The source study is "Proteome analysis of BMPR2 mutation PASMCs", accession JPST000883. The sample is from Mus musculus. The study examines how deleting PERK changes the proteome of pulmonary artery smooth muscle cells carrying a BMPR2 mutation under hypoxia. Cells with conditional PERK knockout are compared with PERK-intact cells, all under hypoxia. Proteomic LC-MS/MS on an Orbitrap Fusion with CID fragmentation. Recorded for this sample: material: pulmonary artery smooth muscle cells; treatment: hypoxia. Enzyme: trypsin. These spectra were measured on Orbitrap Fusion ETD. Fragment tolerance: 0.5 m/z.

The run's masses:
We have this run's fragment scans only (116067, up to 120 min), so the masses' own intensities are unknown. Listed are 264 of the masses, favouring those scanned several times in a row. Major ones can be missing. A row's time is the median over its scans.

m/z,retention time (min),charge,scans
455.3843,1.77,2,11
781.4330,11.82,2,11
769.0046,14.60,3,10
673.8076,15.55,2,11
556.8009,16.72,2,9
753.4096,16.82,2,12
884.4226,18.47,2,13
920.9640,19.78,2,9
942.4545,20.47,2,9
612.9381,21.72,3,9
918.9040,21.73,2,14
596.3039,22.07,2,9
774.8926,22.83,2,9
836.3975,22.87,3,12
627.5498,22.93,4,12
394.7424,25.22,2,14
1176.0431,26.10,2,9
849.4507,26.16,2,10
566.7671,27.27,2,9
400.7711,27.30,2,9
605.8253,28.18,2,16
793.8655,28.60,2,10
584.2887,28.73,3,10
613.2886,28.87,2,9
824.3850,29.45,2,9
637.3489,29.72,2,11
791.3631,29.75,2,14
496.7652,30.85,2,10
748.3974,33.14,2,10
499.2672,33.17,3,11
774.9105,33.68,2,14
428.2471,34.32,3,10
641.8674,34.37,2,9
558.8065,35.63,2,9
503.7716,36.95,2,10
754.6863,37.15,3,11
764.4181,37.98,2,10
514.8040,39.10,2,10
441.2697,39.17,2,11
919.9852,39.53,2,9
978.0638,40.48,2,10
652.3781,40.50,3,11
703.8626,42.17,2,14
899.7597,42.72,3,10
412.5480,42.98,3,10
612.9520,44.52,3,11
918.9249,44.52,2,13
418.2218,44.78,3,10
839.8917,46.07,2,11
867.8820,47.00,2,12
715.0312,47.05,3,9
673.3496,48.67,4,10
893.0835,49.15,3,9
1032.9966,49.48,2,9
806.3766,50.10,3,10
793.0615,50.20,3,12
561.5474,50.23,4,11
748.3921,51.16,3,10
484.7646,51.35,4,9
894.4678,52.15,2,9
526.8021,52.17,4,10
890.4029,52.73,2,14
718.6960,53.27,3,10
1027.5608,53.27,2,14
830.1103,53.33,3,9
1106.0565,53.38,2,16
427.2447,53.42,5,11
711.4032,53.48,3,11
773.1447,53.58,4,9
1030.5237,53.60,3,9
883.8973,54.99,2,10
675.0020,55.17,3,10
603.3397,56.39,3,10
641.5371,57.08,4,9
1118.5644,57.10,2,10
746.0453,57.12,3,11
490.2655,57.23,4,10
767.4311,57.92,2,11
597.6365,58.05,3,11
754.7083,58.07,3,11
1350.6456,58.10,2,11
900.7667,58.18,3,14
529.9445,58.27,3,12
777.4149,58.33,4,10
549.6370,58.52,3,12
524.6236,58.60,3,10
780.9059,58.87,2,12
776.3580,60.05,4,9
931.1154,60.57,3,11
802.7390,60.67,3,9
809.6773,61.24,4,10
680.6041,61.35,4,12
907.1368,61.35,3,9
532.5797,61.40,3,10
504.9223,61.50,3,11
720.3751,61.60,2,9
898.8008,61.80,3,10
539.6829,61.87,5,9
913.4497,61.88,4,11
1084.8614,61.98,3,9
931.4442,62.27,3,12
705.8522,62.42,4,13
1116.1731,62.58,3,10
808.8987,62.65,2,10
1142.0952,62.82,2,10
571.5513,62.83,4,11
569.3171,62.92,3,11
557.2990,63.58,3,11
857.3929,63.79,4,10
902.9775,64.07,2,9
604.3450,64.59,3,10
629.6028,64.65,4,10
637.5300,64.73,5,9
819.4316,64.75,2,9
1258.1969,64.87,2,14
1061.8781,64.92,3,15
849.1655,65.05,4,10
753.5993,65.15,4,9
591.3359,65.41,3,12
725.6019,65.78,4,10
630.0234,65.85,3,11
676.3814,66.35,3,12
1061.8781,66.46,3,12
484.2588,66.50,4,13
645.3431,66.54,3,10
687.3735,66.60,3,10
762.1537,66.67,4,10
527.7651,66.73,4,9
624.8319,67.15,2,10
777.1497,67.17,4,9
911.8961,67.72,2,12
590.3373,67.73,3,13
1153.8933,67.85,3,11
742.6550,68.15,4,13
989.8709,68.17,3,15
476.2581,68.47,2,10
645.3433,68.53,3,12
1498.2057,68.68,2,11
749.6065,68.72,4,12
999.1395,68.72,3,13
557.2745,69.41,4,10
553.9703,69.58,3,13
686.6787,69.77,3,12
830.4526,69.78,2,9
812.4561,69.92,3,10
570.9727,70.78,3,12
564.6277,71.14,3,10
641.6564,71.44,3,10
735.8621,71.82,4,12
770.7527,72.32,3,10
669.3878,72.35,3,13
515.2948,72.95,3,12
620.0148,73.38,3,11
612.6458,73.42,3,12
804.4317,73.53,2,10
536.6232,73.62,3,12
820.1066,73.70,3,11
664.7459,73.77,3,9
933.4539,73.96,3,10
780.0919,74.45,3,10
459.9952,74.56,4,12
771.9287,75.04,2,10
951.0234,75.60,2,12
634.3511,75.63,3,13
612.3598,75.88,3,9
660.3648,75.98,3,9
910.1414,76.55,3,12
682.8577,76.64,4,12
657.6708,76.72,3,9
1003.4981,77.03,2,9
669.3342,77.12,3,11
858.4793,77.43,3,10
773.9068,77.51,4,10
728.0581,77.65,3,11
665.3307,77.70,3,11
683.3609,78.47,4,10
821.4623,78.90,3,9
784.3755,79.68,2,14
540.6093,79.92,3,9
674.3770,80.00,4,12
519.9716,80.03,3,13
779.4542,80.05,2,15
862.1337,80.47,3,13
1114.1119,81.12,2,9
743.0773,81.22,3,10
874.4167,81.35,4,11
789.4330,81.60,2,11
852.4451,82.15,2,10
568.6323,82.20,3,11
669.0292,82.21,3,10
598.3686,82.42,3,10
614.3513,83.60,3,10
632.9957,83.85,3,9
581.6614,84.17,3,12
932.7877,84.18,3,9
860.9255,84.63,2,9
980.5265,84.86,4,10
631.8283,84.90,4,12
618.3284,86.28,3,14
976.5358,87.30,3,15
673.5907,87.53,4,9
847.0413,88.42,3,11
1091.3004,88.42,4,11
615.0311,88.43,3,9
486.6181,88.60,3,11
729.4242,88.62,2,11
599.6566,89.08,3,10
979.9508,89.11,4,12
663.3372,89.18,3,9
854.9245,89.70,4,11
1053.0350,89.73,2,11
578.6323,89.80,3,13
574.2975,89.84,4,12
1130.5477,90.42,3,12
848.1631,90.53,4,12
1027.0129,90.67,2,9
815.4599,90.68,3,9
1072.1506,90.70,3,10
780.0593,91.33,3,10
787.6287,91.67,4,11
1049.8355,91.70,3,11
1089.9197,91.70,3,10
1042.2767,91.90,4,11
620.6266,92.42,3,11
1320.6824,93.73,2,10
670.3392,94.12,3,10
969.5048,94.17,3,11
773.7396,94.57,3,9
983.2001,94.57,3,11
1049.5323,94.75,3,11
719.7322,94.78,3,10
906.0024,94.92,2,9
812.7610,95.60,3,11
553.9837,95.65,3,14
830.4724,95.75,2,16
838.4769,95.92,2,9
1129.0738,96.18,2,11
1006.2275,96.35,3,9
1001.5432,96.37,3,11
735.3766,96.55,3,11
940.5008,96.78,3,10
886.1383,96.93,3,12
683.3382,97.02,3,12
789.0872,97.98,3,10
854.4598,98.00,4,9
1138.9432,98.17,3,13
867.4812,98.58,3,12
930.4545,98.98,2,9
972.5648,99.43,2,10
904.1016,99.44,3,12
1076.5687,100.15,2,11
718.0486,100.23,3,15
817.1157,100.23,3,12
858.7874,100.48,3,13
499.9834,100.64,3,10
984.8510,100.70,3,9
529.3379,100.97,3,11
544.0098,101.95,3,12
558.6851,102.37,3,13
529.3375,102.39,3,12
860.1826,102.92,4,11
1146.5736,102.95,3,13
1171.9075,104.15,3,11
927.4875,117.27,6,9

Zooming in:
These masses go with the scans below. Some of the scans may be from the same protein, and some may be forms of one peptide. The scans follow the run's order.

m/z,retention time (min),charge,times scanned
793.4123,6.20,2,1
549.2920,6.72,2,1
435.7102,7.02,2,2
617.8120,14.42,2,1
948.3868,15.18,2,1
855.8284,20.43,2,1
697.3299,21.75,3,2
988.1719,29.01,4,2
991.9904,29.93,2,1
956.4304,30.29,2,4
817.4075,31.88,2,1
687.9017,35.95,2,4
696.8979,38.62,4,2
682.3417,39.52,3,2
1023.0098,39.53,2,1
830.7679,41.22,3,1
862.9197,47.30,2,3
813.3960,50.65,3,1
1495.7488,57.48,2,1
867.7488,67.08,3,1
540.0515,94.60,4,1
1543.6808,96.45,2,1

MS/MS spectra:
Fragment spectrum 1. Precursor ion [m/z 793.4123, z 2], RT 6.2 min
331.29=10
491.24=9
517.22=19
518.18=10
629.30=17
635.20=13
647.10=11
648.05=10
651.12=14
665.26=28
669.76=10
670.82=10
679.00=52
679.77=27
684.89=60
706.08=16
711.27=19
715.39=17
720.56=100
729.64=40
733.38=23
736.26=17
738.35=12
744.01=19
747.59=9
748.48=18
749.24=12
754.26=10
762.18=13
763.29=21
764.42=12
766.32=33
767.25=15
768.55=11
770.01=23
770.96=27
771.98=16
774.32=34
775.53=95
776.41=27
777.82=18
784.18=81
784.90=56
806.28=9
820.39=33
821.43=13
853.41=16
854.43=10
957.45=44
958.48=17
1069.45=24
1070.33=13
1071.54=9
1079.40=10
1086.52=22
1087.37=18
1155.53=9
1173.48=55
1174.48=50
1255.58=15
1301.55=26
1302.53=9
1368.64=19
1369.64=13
Sequences that fit: {"VGKKSEHSSEGELAK": 0.99}
Source protein: Basigin (Bsg, P18572)
Fragment assignments:
  331.29 y3 +LAK
  517.22 y5 +GE
  733.38 y7 +SE
  820.39 y8 +S
  957.45 y9 +H
  1086.52 y10 +E
  1173.48 y11 +S
  1301.55 y12 +K
  744.01 y14++ +GK
  629.30 b6
  766.32 b7 +H
  853.41 b8 +S
  1069.45 b10 +SE
  1255.58 b12 +GE
  1368.64 b13 +L
  684.89 b13++
  720.56 b14++ +A
  1155.53 y11-H2O
  738.35 a7
  715.39 y13++ or y7-H2O
  784.18 precursor-H2O++
  767.25 b7 13C
  821.43 y8 13C
  854.43 b8 13C
  958.48 y9 13C
  1070.33 b10 13C
  1087.37 y10 13C
  1174.48 y11 13C
  1302.53 y12 13C
  1369.64 b13 13C

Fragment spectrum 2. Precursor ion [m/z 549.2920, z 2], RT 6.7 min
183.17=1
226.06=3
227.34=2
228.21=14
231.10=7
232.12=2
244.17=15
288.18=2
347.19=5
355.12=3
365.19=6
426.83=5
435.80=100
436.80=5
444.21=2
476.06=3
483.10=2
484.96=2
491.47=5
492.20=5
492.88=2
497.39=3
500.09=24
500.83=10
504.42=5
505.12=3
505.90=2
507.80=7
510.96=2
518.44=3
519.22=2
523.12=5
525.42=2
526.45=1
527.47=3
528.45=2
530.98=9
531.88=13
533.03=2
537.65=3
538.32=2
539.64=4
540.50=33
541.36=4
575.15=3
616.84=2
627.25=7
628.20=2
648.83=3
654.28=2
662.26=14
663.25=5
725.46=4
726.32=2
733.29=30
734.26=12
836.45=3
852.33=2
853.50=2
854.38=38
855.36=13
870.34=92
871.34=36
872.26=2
Sequences that fit: {"VKHASMAEPK": 0.99}
Source protein: Beta-2-microglobulin (B2m, P01887)
Fragment assignments:
  244.17 y2 +PK
  444.21 y4 +AE
  575.15 y5 +M
  662.26 y6 +S
  733.29 y7 +A
  870.34 y8 +H
  435.80 y8++
  500.09 y9++ +K
  228.21 b2 +VK
  365.19 b3 +H
  654.28 b6 +ASM
  725.46 b7 +A
  854.38 b8 +E
  226.06 y2-H2O
  355.12 y3-H2O
  852.33 y8-H2O
  347.19 b3-H2O
  836.45 b8-H2O
  540.50 precursor-H2O++
  663.25 y6 13C
  726.32 b7 13C
  734.26 y7 13C
  855.36 b8 13C
  871.34 y8 13C

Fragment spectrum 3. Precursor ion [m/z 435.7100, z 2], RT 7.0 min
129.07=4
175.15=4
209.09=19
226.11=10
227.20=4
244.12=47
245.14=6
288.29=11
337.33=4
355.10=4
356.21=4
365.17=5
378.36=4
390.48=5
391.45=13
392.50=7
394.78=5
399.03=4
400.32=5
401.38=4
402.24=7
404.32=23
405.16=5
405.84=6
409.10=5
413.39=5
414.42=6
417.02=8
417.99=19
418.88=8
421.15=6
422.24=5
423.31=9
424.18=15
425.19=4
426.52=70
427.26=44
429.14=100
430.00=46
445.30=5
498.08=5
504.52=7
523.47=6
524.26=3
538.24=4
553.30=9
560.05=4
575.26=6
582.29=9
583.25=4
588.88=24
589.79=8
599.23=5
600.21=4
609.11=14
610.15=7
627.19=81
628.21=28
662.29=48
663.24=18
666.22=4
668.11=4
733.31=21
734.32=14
Compared with scan 2, the neutral mass is about 227.16 Da lighter. The peaks in common include scan 2's y2, y5, y6 and y7. Moved by the same mass: that scan's b8 to 627.19 (b6 here).
Sequences that fit: {"HASMAEPK": 0.99}
Source protein: Beta-2-microglobulin (B2m, P01887)
Fragment assignments:
  244.12 y2 +PK
  575.26 y5 +MAE
  288.29 y5++
  662.29 y6 +S
  733.31 y7 +A
  209.09 b2 +HA
  627.19 b6
  129.07 y1-H2O
  226.11 y2-H2O
  409.10 b4-H2O
  599.23 a6
  426.52 precursor-H2O++
  628.21 b6 13C
  663.24 y6 13C

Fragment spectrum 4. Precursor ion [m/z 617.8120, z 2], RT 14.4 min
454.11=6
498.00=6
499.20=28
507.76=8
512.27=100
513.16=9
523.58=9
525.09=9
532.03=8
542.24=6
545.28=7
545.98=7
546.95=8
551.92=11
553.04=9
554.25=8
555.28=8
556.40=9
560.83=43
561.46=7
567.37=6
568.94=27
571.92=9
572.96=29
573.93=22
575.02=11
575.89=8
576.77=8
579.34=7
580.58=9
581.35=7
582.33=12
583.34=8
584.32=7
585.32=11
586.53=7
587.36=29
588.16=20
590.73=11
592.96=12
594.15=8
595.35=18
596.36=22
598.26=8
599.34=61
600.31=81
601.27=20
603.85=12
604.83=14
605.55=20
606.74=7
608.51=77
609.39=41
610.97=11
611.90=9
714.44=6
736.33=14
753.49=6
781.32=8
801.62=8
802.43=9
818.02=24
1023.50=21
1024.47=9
Sequences that fit: {"NPPPNTDPNLR": 0.25}
Source protein: Far upstream element (FUSE) binding protein 3 (Fubp3, Q3TIX6), if the peptide is right
Fragment assignments:
  499.20 y4
  1023.50 y9
  512.27 y9++
  560.83 y10++ +P
  736.33 b7
  608.51 precursor-H2O++
  1024.47 y9 13C

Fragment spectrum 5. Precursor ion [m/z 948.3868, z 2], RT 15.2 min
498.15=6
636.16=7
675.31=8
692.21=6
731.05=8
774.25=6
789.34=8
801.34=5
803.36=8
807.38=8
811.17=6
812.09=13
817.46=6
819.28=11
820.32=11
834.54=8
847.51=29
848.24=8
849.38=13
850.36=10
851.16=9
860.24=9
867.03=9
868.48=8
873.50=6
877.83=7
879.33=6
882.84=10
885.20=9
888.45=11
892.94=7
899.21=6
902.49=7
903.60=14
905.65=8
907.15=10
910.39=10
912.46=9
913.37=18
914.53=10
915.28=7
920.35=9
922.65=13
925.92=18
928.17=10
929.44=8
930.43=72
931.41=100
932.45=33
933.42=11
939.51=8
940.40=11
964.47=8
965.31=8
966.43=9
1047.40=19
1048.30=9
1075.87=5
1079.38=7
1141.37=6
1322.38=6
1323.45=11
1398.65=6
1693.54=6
Sequences that fit: {"MAAGNENEDDC[+57.0215]WNGKGK": 0.90}
Source protein: Glypican-4 (Gpc4, P51655)
Fragment assignments:
  849.38 y7
  964.47 y8 +D
  1079.38 y9 +D
  1322.38 y11 +NE
  812.09 y14++ +GNE
  1693.54 y15 +A
  847.51 y15++
  882.84 y16++ +A
  817.46 b8
  1047.40 b10 +DD
  915.28 b9-NH3
  789.34 a8
  939.51 precursor-H2O++
  1048.30 b10 13C

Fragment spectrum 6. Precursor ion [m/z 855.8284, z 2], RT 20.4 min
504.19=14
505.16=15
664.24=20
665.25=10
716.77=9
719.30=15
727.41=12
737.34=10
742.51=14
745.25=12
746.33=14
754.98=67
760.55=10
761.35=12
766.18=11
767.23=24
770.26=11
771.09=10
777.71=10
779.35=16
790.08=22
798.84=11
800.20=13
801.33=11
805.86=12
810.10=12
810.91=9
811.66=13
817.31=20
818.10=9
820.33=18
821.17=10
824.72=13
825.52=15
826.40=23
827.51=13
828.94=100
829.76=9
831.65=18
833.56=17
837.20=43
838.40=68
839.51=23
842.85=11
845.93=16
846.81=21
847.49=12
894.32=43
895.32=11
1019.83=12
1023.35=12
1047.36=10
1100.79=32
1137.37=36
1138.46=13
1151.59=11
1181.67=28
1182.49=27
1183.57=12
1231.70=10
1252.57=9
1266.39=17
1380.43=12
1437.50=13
Relative to scan 5, this peptide measures about 185.12 Da lighter. Shared peaks include that scan's b8 and b10. Moved by the same mass, divided by the ion's charge: that scan's y7 to 664.24 (y5 here), y8 to 779.35 (y6 here), y9 to 894.32 (y7 here), y11 to 1137.37 (y9 here), y14++ to 719.30 (y12++ here).
Sequences that fit: {"MAAGNENEDDC[+57.0215]WNGK": 0.99}
Source protein: Glypican-4 (Gpc4, P51655)
Fragment assignments:
  504.19 y4
  664.24 y5 +C[+57.0215]
  779.35 y6 +D
  894.32 y7 +D
  1023.35 y8 +E
  1137.37 y9 +N
  1266.39 y10 +E
  1380.43 y11 +N
  1437.50 y12 +G
  719.30 y12++
  754.98 y13++ +A
  817.31 b8
  1047.36 b10 +DD
  846.81 precursor-H2O++
  665.25 y5 13C
  895.32 y7 13C
  1138.46 y9 13C

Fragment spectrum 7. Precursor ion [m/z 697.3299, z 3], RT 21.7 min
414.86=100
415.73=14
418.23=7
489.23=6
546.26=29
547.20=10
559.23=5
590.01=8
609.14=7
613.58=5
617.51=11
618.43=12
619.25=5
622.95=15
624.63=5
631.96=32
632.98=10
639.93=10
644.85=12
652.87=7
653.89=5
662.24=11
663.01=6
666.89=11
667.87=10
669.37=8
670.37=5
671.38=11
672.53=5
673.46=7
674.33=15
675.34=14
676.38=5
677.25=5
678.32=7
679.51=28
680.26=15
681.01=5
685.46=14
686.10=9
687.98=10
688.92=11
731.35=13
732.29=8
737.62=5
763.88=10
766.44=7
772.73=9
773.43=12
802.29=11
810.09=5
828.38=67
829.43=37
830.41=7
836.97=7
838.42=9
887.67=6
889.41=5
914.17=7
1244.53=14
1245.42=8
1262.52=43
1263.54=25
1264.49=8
Sequences that fit: {"LSTLGSGGESGGDGSPGGAGATAAR": 0.99}
Source protein: Membrane-associated progesterone receptor component 2 (Pgrmc2, Q80UU9)
Fragment assignments:
  418.23 y4
  489.23 y5 +A
  546.26 y6 +G
  674.33 y8 +GA
  731.35 y9 +G
  828.38 y10 +P
  414.86 y10++
  644.85 y16++
  766.44 y19++ +GGE
  810.09 y20++ +S
  838.42 y21++ +G
  559.23 b6
  673.46 b8 +GG
  802.29 b9 +E
  889.41 b10 +S
  1262.52 b15
  631.96 b15++
  772.73 b19++
  836.97 b21++ +GA
  1244.53 b15-H2O
  622.95 b15-H2O++
  671.38 b16-H2O++
  763.88 b19-H2O++
  547.20 y6 13C
  732.29 y9 13C
  829.43 y10 13C
  1245.42 b15-H2O 13C
  1263.54 b15 13C

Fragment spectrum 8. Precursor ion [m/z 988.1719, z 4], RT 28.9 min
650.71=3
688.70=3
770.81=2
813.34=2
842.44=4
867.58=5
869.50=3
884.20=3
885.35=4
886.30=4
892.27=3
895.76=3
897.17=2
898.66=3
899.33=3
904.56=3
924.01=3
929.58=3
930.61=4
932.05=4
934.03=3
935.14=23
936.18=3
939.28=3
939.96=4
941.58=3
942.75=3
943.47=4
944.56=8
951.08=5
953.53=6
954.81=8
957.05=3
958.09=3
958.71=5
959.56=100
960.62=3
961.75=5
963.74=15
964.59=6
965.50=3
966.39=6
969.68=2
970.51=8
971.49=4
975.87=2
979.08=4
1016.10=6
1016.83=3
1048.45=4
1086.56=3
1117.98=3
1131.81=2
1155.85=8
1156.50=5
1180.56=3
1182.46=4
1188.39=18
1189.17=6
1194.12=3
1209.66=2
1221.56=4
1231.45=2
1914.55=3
Sequences that fit: none found

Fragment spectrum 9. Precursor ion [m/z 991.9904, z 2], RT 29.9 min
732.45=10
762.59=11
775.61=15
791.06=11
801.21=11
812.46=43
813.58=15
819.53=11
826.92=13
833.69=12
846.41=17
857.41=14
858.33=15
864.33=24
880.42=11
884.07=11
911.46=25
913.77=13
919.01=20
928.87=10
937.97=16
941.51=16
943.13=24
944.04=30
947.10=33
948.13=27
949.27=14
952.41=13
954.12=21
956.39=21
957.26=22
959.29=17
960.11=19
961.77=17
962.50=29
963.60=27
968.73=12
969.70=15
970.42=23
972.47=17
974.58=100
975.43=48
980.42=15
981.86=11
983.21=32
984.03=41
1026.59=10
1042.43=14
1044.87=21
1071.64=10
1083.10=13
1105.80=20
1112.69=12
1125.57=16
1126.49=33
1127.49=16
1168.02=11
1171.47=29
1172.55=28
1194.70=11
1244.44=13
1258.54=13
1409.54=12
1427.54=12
Sequences that fit: {"RGLC[+57.0215]SGPGAGEESPAATLPR": 0.90}
Source protein: Membrane-associated progesterone receptor component 2 (Pgrmc2, Q80UU9)
Fragment assignments:
  812.46 y8
  941.51 y9 +E
  1042.43 b11
  1171.47 b12 +E
  1258.54 b13 +S
  1409.54 y15 or b15-NH3
  983.21 precursor-H2O++
  813.58 y8 13C

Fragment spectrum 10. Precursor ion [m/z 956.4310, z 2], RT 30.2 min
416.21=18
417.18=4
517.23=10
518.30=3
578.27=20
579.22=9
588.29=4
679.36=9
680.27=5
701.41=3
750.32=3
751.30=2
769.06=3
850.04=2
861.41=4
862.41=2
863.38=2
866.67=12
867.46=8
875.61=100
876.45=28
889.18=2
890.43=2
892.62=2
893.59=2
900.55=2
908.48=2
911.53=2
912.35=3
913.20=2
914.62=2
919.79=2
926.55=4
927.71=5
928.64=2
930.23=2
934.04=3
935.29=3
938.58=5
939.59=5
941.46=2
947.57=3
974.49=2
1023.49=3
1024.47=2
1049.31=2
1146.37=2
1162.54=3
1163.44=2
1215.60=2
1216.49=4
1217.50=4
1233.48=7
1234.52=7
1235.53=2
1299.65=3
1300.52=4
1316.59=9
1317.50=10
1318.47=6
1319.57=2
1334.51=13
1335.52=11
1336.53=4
Sequences that fit: no confident match

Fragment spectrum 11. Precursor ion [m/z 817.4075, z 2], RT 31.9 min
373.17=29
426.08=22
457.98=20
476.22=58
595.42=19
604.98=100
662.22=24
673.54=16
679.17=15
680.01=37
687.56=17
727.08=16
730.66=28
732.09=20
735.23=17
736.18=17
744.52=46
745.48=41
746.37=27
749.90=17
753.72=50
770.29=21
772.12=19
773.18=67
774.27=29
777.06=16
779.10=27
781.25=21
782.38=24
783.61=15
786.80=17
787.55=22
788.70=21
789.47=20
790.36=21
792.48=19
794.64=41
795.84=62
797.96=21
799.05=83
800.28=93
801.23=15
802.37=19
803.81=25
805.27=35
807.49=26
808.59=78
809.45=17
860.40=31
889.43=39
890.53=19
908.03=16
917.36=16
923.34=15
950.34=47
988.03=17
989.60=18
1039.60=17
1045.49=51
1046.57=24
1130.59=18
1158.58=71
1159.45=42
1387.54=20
Sequences that fit: {"FYDYGKDRIPMTK": 0.99}
Source protein: Macrophage metalloelastase (Mmp12, P34960)
Fragment assignments:
  476.22 y4
  745.48 y6 +RI
  373.17 y6++
  860.40 y7 +D
  604.98 y10++ +YGK
  426.08 b3 +FYD
  889.43 b7
  1158.58 b9 +RI
  1045.49 y9 or b8
  808.59 precursor-H2O++
  890.53 b7 13C
  1159.45 b9 13C

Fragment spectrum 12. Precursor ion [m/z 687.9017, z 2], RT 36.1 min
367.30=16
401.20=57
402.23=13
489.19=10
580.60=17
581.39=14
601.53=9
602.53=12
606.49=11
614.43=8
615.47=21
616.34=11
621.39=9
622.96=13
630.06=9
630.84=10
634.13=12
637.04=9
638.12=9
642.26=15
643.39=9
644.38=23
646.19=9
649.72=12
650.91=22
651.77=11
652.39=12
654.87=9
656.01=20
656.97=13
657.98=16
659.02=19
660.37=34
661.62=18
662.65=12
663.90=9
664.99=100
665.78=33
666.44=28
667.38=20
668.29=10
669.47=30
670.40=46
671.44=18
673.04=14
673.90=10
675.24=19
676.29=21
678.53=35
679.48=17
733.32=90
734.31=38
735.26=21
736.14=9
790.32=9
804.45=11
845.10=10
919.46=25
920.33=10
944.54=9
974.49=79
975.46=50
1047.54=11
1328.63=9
Sequences that fit: {"TLLKDTTVTGLGR": 0.85}
Source protein: Trifunctional enzyme subunit alpha, mitochondrial (Hadha, Q8BMS1)
Fragment assignments:
  602.53 y6
  804.45 y8 +TT
  919.46 y9 +D
  1047.54 y10 +K
  678.53 precursor-H2O++
  920.33 y9 13C

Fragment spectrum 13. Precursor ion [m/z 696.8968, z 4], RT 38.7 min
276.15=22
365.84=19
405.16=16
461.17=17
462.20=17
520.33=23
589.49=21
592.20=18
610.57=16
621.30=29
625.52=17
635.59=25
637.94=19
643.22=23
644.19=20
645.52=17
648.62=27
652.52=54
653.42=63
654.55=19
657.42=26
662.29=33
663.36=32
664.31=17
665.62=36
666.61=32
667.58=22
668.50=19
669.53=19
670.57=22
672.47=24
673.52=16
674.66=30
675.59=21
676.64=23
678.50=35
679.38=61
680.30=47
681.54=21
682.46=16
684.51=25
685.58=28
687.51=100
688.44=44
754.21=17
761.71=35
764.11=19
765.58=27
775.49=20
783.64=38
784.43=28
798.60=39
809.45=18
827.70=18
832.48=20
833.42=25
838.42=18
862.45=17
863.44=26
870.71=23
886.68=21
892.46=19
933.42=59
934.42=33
Sequences that fit: no confident match

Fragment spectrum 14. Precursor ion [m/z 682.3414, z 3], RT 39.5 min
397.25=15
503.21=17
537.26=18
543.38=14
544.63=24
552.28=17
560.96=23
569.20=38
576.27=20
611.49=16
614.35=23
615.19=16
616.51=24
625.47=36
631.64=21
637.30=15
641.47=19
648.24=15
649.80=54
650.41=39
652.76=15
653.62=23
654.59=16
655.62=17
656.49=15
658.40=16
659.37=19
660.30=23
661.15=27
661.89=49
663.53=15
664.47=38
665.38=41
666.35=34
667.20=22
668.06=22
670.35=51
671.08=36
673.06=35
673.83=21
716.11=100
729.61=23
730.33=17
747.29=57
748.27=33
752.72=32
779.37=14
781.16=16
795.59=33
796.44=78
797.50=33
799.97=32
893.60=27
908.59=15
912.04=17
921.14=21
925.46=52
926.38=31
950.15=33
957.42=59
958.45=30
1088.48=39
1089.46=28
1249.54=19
Sequences that fit: {"GFNKNDAPLYEINGDHLK": 0.99}
Source protein: Glypican-4 (Gpc4, P51655)
Fragment assignments:
  397.25 y3 +HLK
  569.20 y5 +GD
  796.44 y7 +IN
  925.46 y8 +E
  1088.48 y9 +Y
  544.63 y9++
  649.80 y11++ +PL
  799.97 y14++ +NDA
  921.14 y16++ +NK
  663.53 y17+++ +F
  747.29 b7
  957.42 b9 +PL
  560.96 b10++ +Y
  1249.54 b11 +E
  625.47 b11++
  893.60 b16++
  950.15 b17++ +L
  779.37 y7-NH3
  912.04 y16-H2O++
  648.24 a6
  748.27 b7 13C
  797.50 y7 13C
  926.38 y8 13C
  958.45 b9 13C
  1089.46 y9 13C

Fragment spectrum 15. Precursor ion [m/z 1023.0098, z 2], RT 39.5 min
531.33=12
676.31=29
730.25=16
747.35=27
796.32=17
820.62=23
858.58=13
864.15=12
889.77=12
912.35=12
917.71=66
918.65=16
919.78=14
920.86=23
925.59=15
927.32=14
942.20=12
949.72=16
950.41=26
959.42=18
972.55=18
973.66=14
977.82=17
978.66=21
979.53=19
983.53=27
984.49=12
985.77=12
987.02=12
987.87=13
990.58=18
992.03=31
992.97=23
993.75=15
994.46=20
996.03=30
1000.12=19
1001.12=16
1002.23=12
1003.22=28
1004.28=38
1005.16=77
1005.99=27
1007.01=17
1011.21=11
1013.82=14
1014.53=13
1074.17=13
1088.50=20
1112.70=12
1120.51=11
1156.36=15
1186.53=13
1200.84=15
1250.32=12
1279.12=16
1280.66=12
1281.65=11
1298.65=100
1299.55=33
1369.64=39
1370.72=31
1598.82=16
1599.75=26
The same neutral mass as scan 14, at another charge and at about the same time. Recurring here: scan 14's b7, y7, y8 and y9.
Sequences that fit: {"GFNKNDAPLYEINGDHLK": 0.99}
Source protein: Glypican-4 (Gpc4, P51655)
Fragment assignments:
  796.32 y7
  925.59 y8 +E
  1088.50 y9 +Y
  1298.65 y11 +PL
  1369.64 y12 +A
  1598.82 y14 +ND
  864.15 y15++ +K
  994.46 y17++ +FN
  676.31 b6
  747.35 b7 +A
  1120.51 b10 +PLY
  1280.66 y11-H2O
  730.25 b7-NH3
  1299.55 y11 13C
  1370.72 y12 13C

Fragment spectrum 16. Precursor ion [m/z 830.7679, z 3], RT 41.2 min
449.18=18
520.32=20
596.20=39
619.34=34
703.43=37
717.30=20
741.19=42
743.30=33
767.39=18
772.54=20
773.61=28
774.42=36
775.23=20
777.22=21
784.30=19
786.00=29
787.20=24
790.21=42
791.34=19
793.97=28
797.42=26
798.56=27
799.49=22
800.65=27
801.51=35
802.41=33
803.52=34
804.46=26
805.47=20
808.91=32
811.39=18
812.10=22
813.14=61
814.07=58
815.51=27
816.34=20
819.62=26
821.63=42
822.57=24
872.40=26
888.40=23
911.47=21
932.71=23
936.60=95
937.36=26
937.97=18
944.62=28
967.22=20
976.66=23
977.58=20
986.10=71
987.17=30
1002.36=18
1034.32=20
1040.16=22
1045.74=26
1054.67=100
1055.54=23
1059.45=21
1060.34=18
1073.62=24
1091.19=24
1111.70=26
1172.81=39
Sequences that fit: {"LGVLHVGQKLEEQDEFEKTYK": 0.99}
Source protein: Phosphatidylinositol-3-phosphatase SAC1 (Sacm1l, Q9EP69)
Fragment assignments:
  815.51 y6
  944.62 y7 +E
  1059.45 y8 +D
  936.60 y15++
  986.10 y16++ +V
  1054.67 y17++ +H
  703.43 y17+++
  741.19 y18+++ +L
  520.32 b5
  619.34 b6 +V
  932.71 b9 +GQK
  1045.74 b10 +L
  976.66 b17++
  1091.19 b19++ +KT
  1172.81 b20++ +Y

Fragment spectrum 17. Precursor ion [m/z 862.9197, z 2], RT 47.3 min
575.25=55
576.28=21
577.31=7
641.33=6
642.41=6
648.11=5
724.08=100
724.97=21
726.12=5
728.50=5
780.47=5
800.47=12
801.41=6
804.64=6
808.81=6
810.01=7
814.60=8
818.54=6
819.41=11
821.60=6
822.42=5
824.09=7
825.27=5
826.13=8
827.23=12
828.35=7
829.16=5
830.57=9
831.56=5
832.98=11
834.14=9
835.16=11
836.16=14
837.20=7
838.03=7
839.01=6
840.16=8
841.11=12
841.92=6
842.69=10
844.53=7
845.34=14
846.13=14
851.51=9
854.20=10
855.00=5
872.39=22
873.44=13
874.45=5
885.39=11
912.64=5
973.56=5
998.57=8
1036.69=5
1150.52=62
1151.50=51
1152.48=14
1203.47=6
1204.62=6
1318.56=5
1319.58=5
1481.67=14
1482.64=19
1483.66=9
Sequences that fit: {"YDVRQELMDPAYPK": 0.90}
Source protein: Macrophage metalloelastase (Mmp12, P34960)
Fragment assignments:
  575.25 y5
  724.08 y12++
  1150.52 b9
  1318.56 b11 +PA
  1481.67 b12 +Y
  854.20 precursor-H2O++
  576.28 y5 13C
  1151.50 b9 13C
  1319.58 b11 13C

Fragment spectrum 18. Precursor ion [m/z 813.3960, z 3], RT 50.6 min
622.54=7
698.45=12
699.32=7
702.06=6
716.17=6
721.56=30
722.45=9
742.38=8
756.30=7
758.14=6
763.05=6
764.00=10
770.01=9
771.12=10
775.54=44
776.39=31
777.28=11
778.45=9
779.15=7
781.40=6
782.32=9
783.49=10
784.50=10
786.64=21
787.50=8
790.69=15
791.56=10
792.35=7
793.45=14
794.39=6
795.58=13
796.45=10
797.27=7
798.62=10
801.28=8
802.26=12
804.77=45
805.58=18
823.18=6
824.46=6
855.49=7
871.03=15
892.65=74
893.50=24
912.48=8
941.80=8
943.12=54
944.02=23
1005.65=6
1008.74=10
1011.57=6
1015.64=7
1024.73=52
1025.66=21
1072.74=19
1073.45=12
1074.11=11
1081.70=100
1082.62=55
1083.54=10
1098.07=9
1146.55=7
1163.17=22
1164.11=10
Sequences that fit: {"IYNYTPDMKREDVDYIFQK": 0.99}
Source protein: Macrophage metalloelastase (Mmp12, P34960)
Fragment assignments:
  698.45 y5
  912.48 y7 +VD
  786.64 y12++
  892.65 y14++ +PD
  943.12 y15++ +T
  1024.73 y16++ +Y
  1081.70 y17++ +N
  1163.17 y18++ +Y
  764.00 b12++
  871.03 b14++ +VD
  1146.55 b18++
  699.32 y5 13C

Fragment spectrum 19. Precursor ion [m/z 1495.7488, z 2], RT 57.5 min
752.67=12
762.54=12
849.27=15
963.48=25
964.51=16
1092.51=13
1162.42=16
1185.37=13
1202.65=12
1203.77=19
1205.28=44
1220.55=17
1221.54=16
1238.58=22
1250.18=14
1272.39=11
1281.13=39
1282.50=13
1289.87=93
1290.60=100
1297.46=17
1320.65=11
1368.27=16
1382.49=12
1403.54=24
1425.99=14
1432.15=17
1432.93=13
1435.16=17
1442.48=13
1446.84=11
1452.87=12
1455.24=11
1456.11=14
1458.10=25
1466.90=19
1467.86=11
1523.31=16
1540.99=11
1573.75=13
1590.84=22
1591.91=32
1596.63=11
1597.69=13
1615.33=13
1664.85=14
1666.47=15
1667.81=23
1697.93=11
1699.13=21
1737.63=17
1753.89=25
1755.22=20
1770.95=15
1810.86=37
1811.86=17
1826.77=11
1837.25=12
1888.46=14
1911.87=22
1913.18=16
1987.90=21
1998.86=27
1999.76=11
Sequences that fit: {"AGGAGVPAFYTSTGYGTLVQEGGSPIKYNK": 0.99}
Source protein: Succinyl-CoA:3-ketoacid coenzyme A transferase 1, mitochondrial (Oxct1, Q9D0K2)
Fragment assignments:
  762.54 y6
  963.48 y9 +GGS
  1092.51 y10 +E
  1220.55 y11 +Q
  1590.84 y15
  1753.89 y16 +Y
  1810.86 y17 +G
  1911.87 y18 +T
  1998.86 y19 +S
  1205.28 y22++ +FYT
  1289.87 y24++ +PA
  1770.95 b19
  1573.75 y15-NH3
  1162.42 b13-H2O
  964.51 y9 13C
  1221.54 y11 13C
  1811.86 y17 13C
  1999.76 y19 13C

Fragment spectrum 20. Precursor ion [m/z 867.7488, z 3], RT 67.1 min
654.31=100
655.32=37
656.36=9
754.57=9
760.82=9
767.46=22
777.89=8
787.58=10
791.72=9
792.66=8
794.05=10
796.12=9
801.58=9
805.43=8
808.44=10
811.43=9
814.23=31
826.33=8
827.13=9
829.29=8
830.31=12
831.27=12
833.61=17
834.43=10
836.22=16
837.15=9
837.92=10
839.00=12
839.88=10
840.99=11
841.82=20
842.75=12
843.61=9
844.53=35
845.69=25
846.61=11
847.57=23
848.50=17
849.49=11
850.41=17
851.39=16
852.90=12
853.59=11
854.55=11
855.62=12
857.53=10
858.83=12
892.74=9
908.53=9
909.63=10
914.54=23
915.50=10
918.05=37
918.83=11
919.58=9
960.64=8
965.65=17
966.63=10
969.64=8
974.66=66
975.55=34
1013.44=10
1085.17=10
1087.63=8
Sequences that fit: {"YIVDADDRSGEYSCIFLPEPVGR": 0.40}
Source protein: Basigin (Bsg, P18572), if the peptide is right
Fragment assignments:
  654.31 y6
  767.46 y7 +L
  914.54 y8 +F
  844.53 b15++
  918.05 b16++ +F
  974.66 b17++ +L
  1087.63 b19++ +PE
  655.32 y6 13C
  915.50 y8 13C

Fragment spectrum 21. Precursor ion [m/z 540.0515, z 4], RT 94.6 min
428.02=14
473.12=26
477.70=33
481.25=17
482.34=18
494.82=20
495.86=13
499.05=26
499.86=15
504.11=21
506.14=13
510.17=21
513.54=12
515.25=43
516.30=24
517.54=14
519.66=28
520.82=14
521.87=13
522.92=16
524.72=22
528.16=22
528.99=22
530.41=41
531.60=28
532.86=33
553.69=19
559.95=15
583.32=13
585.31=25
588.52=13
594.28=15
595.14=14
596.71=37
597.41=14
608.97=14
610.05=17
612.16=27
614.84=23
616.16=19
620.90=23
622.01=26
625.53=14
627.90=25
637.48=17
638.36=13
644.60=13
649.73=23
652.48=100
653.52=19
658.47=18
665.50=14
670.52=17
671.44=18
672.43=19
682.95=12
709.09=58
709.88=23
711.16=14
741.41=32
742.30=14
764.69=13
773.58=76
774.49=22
Sequences that fit: {"NGLTLIELWEGLTVDDIKK": 0.90}
Source protein: Succinyl-CoA:3-ketoacid coenzyme A transferase 1, mitochondrial (Oxct1, Q9D0K2)
Fragment assignments:
  494.82 y9++
  652.48 y11++ +WE
  709.09 y12++ +L
  773.58 y13++ +E
  499.05 b5
  612.16 b6 +I
  741.41 b7 +E
  742.30 b7 13C

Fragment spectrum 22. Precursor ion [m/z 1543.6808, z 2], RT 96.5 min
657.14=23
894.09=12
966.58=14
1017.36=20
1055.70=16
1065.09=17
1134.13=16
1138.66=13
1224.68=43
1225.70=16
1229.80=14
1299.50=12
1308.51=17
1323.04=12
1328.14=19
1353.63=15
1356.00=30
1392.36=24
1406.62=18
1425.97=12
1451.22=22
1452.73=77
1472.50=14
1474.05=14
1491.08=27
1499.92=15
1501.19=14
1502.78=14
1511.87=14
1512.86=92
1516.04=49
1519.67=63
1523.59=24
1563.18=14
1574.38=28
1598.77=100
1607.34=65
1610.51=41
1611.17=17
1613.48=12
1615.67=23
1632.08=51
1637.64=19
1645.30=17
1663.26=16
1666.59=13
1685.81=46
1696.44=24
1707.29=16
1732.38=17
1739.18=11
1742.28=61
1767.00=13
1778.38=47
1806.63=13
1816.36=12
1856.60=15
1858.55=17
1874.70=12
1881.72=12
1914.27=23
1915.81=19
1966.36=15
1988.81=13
Sequences that fit: unknown

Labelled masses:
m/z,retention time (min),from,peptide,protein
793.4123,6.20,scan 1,VGKKSEHSSEGELAK,Bsg
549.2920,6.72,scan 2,VKHASMAEPK,B2m
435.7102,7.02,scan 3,HASMAEPK,B2m
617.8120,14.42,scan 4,NPPPNTDPNLR (only a guess),"Fubp3, if the peptide is right"
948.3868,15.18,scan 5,MAAGNENEDDC[+57.0215]WNGKGK,Gpc4
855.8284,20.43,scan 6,MAAGNENEDDC[+57.0215]WNGK,Gpc4
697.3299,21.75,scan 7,LSTLGSGGESGGDGSPGGAGATAAR,Pgrmc2
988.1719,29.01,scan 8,unassigned,-
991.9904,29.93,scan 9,RGLC[+57.0215]SGPGAGEESPAATLPR,Pgrmc2
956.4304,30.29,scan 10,unassigned,-
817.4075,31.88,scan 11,FYDYGKDRIPMTK,Mmp12
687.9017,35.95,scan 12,TLLKDTTVTGLGR,Hadha
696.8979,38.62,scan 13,unassigned,-
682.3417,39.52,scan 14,GFNKNDAPLYEINGDHLK,Gpc4
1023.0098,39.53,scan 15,GFNKNDAPLYEINGDHLK,Gpc4
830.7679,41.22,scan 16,LGVLHVGQKLEEQDEFEKTYK,Sacm1l
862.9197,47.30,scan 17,YDVRQELMDPAYPK,Mmp12
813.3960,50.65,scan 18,IYNYTPDMKREDVDYIFQK,Mmp12
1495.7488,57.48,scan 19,AGGAGVPAFYTSTGYGTLVQEGGSPIKYNK,Oxct1
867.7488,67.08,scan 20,YIVDADDRSGEYSCIFLPEPVGR (only a guess),"Bsg, if the peptide is right"
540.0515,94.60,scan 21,NGLTLIELWEGLTVDDIKK,Oxct1
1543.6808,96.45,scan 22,unassigned,-

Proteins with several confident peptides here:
- Scans 2 and 3: 2 peptides of Beta-2-microglobulin (B2m, P01887). These scans cover residues 102-111 of its 119 residues.
- Scans 5, 6, 14 and 15: 3 peptides of Glypican-4 (Gpc4, P51655). These scans cover residues 41-58 and 413-429 of its 557 residues.
- Scans 7 and 9: 2 peptides of Membrane-associated progesterone receptor component 2 (Pgrmc2, Q80UU9). These scans cover residues 10-34 and 72-91 of its 217 residues.
- Scans 11, 17 and 18: 3 peptides of Macrophage metalloelastase (Mmp12, P34960). These scans cover residues 44-56, 122-140 and 407-420 of its 473 residues.
- Scans 19 and 21: 2 peptides of Succinyl-CoA:3-ketoacid coenzyme A transferase 1, mitochondrial (Oxct1, Q9D0K2). These scans cover residues 147-176 and 482-500 of its 520 residues.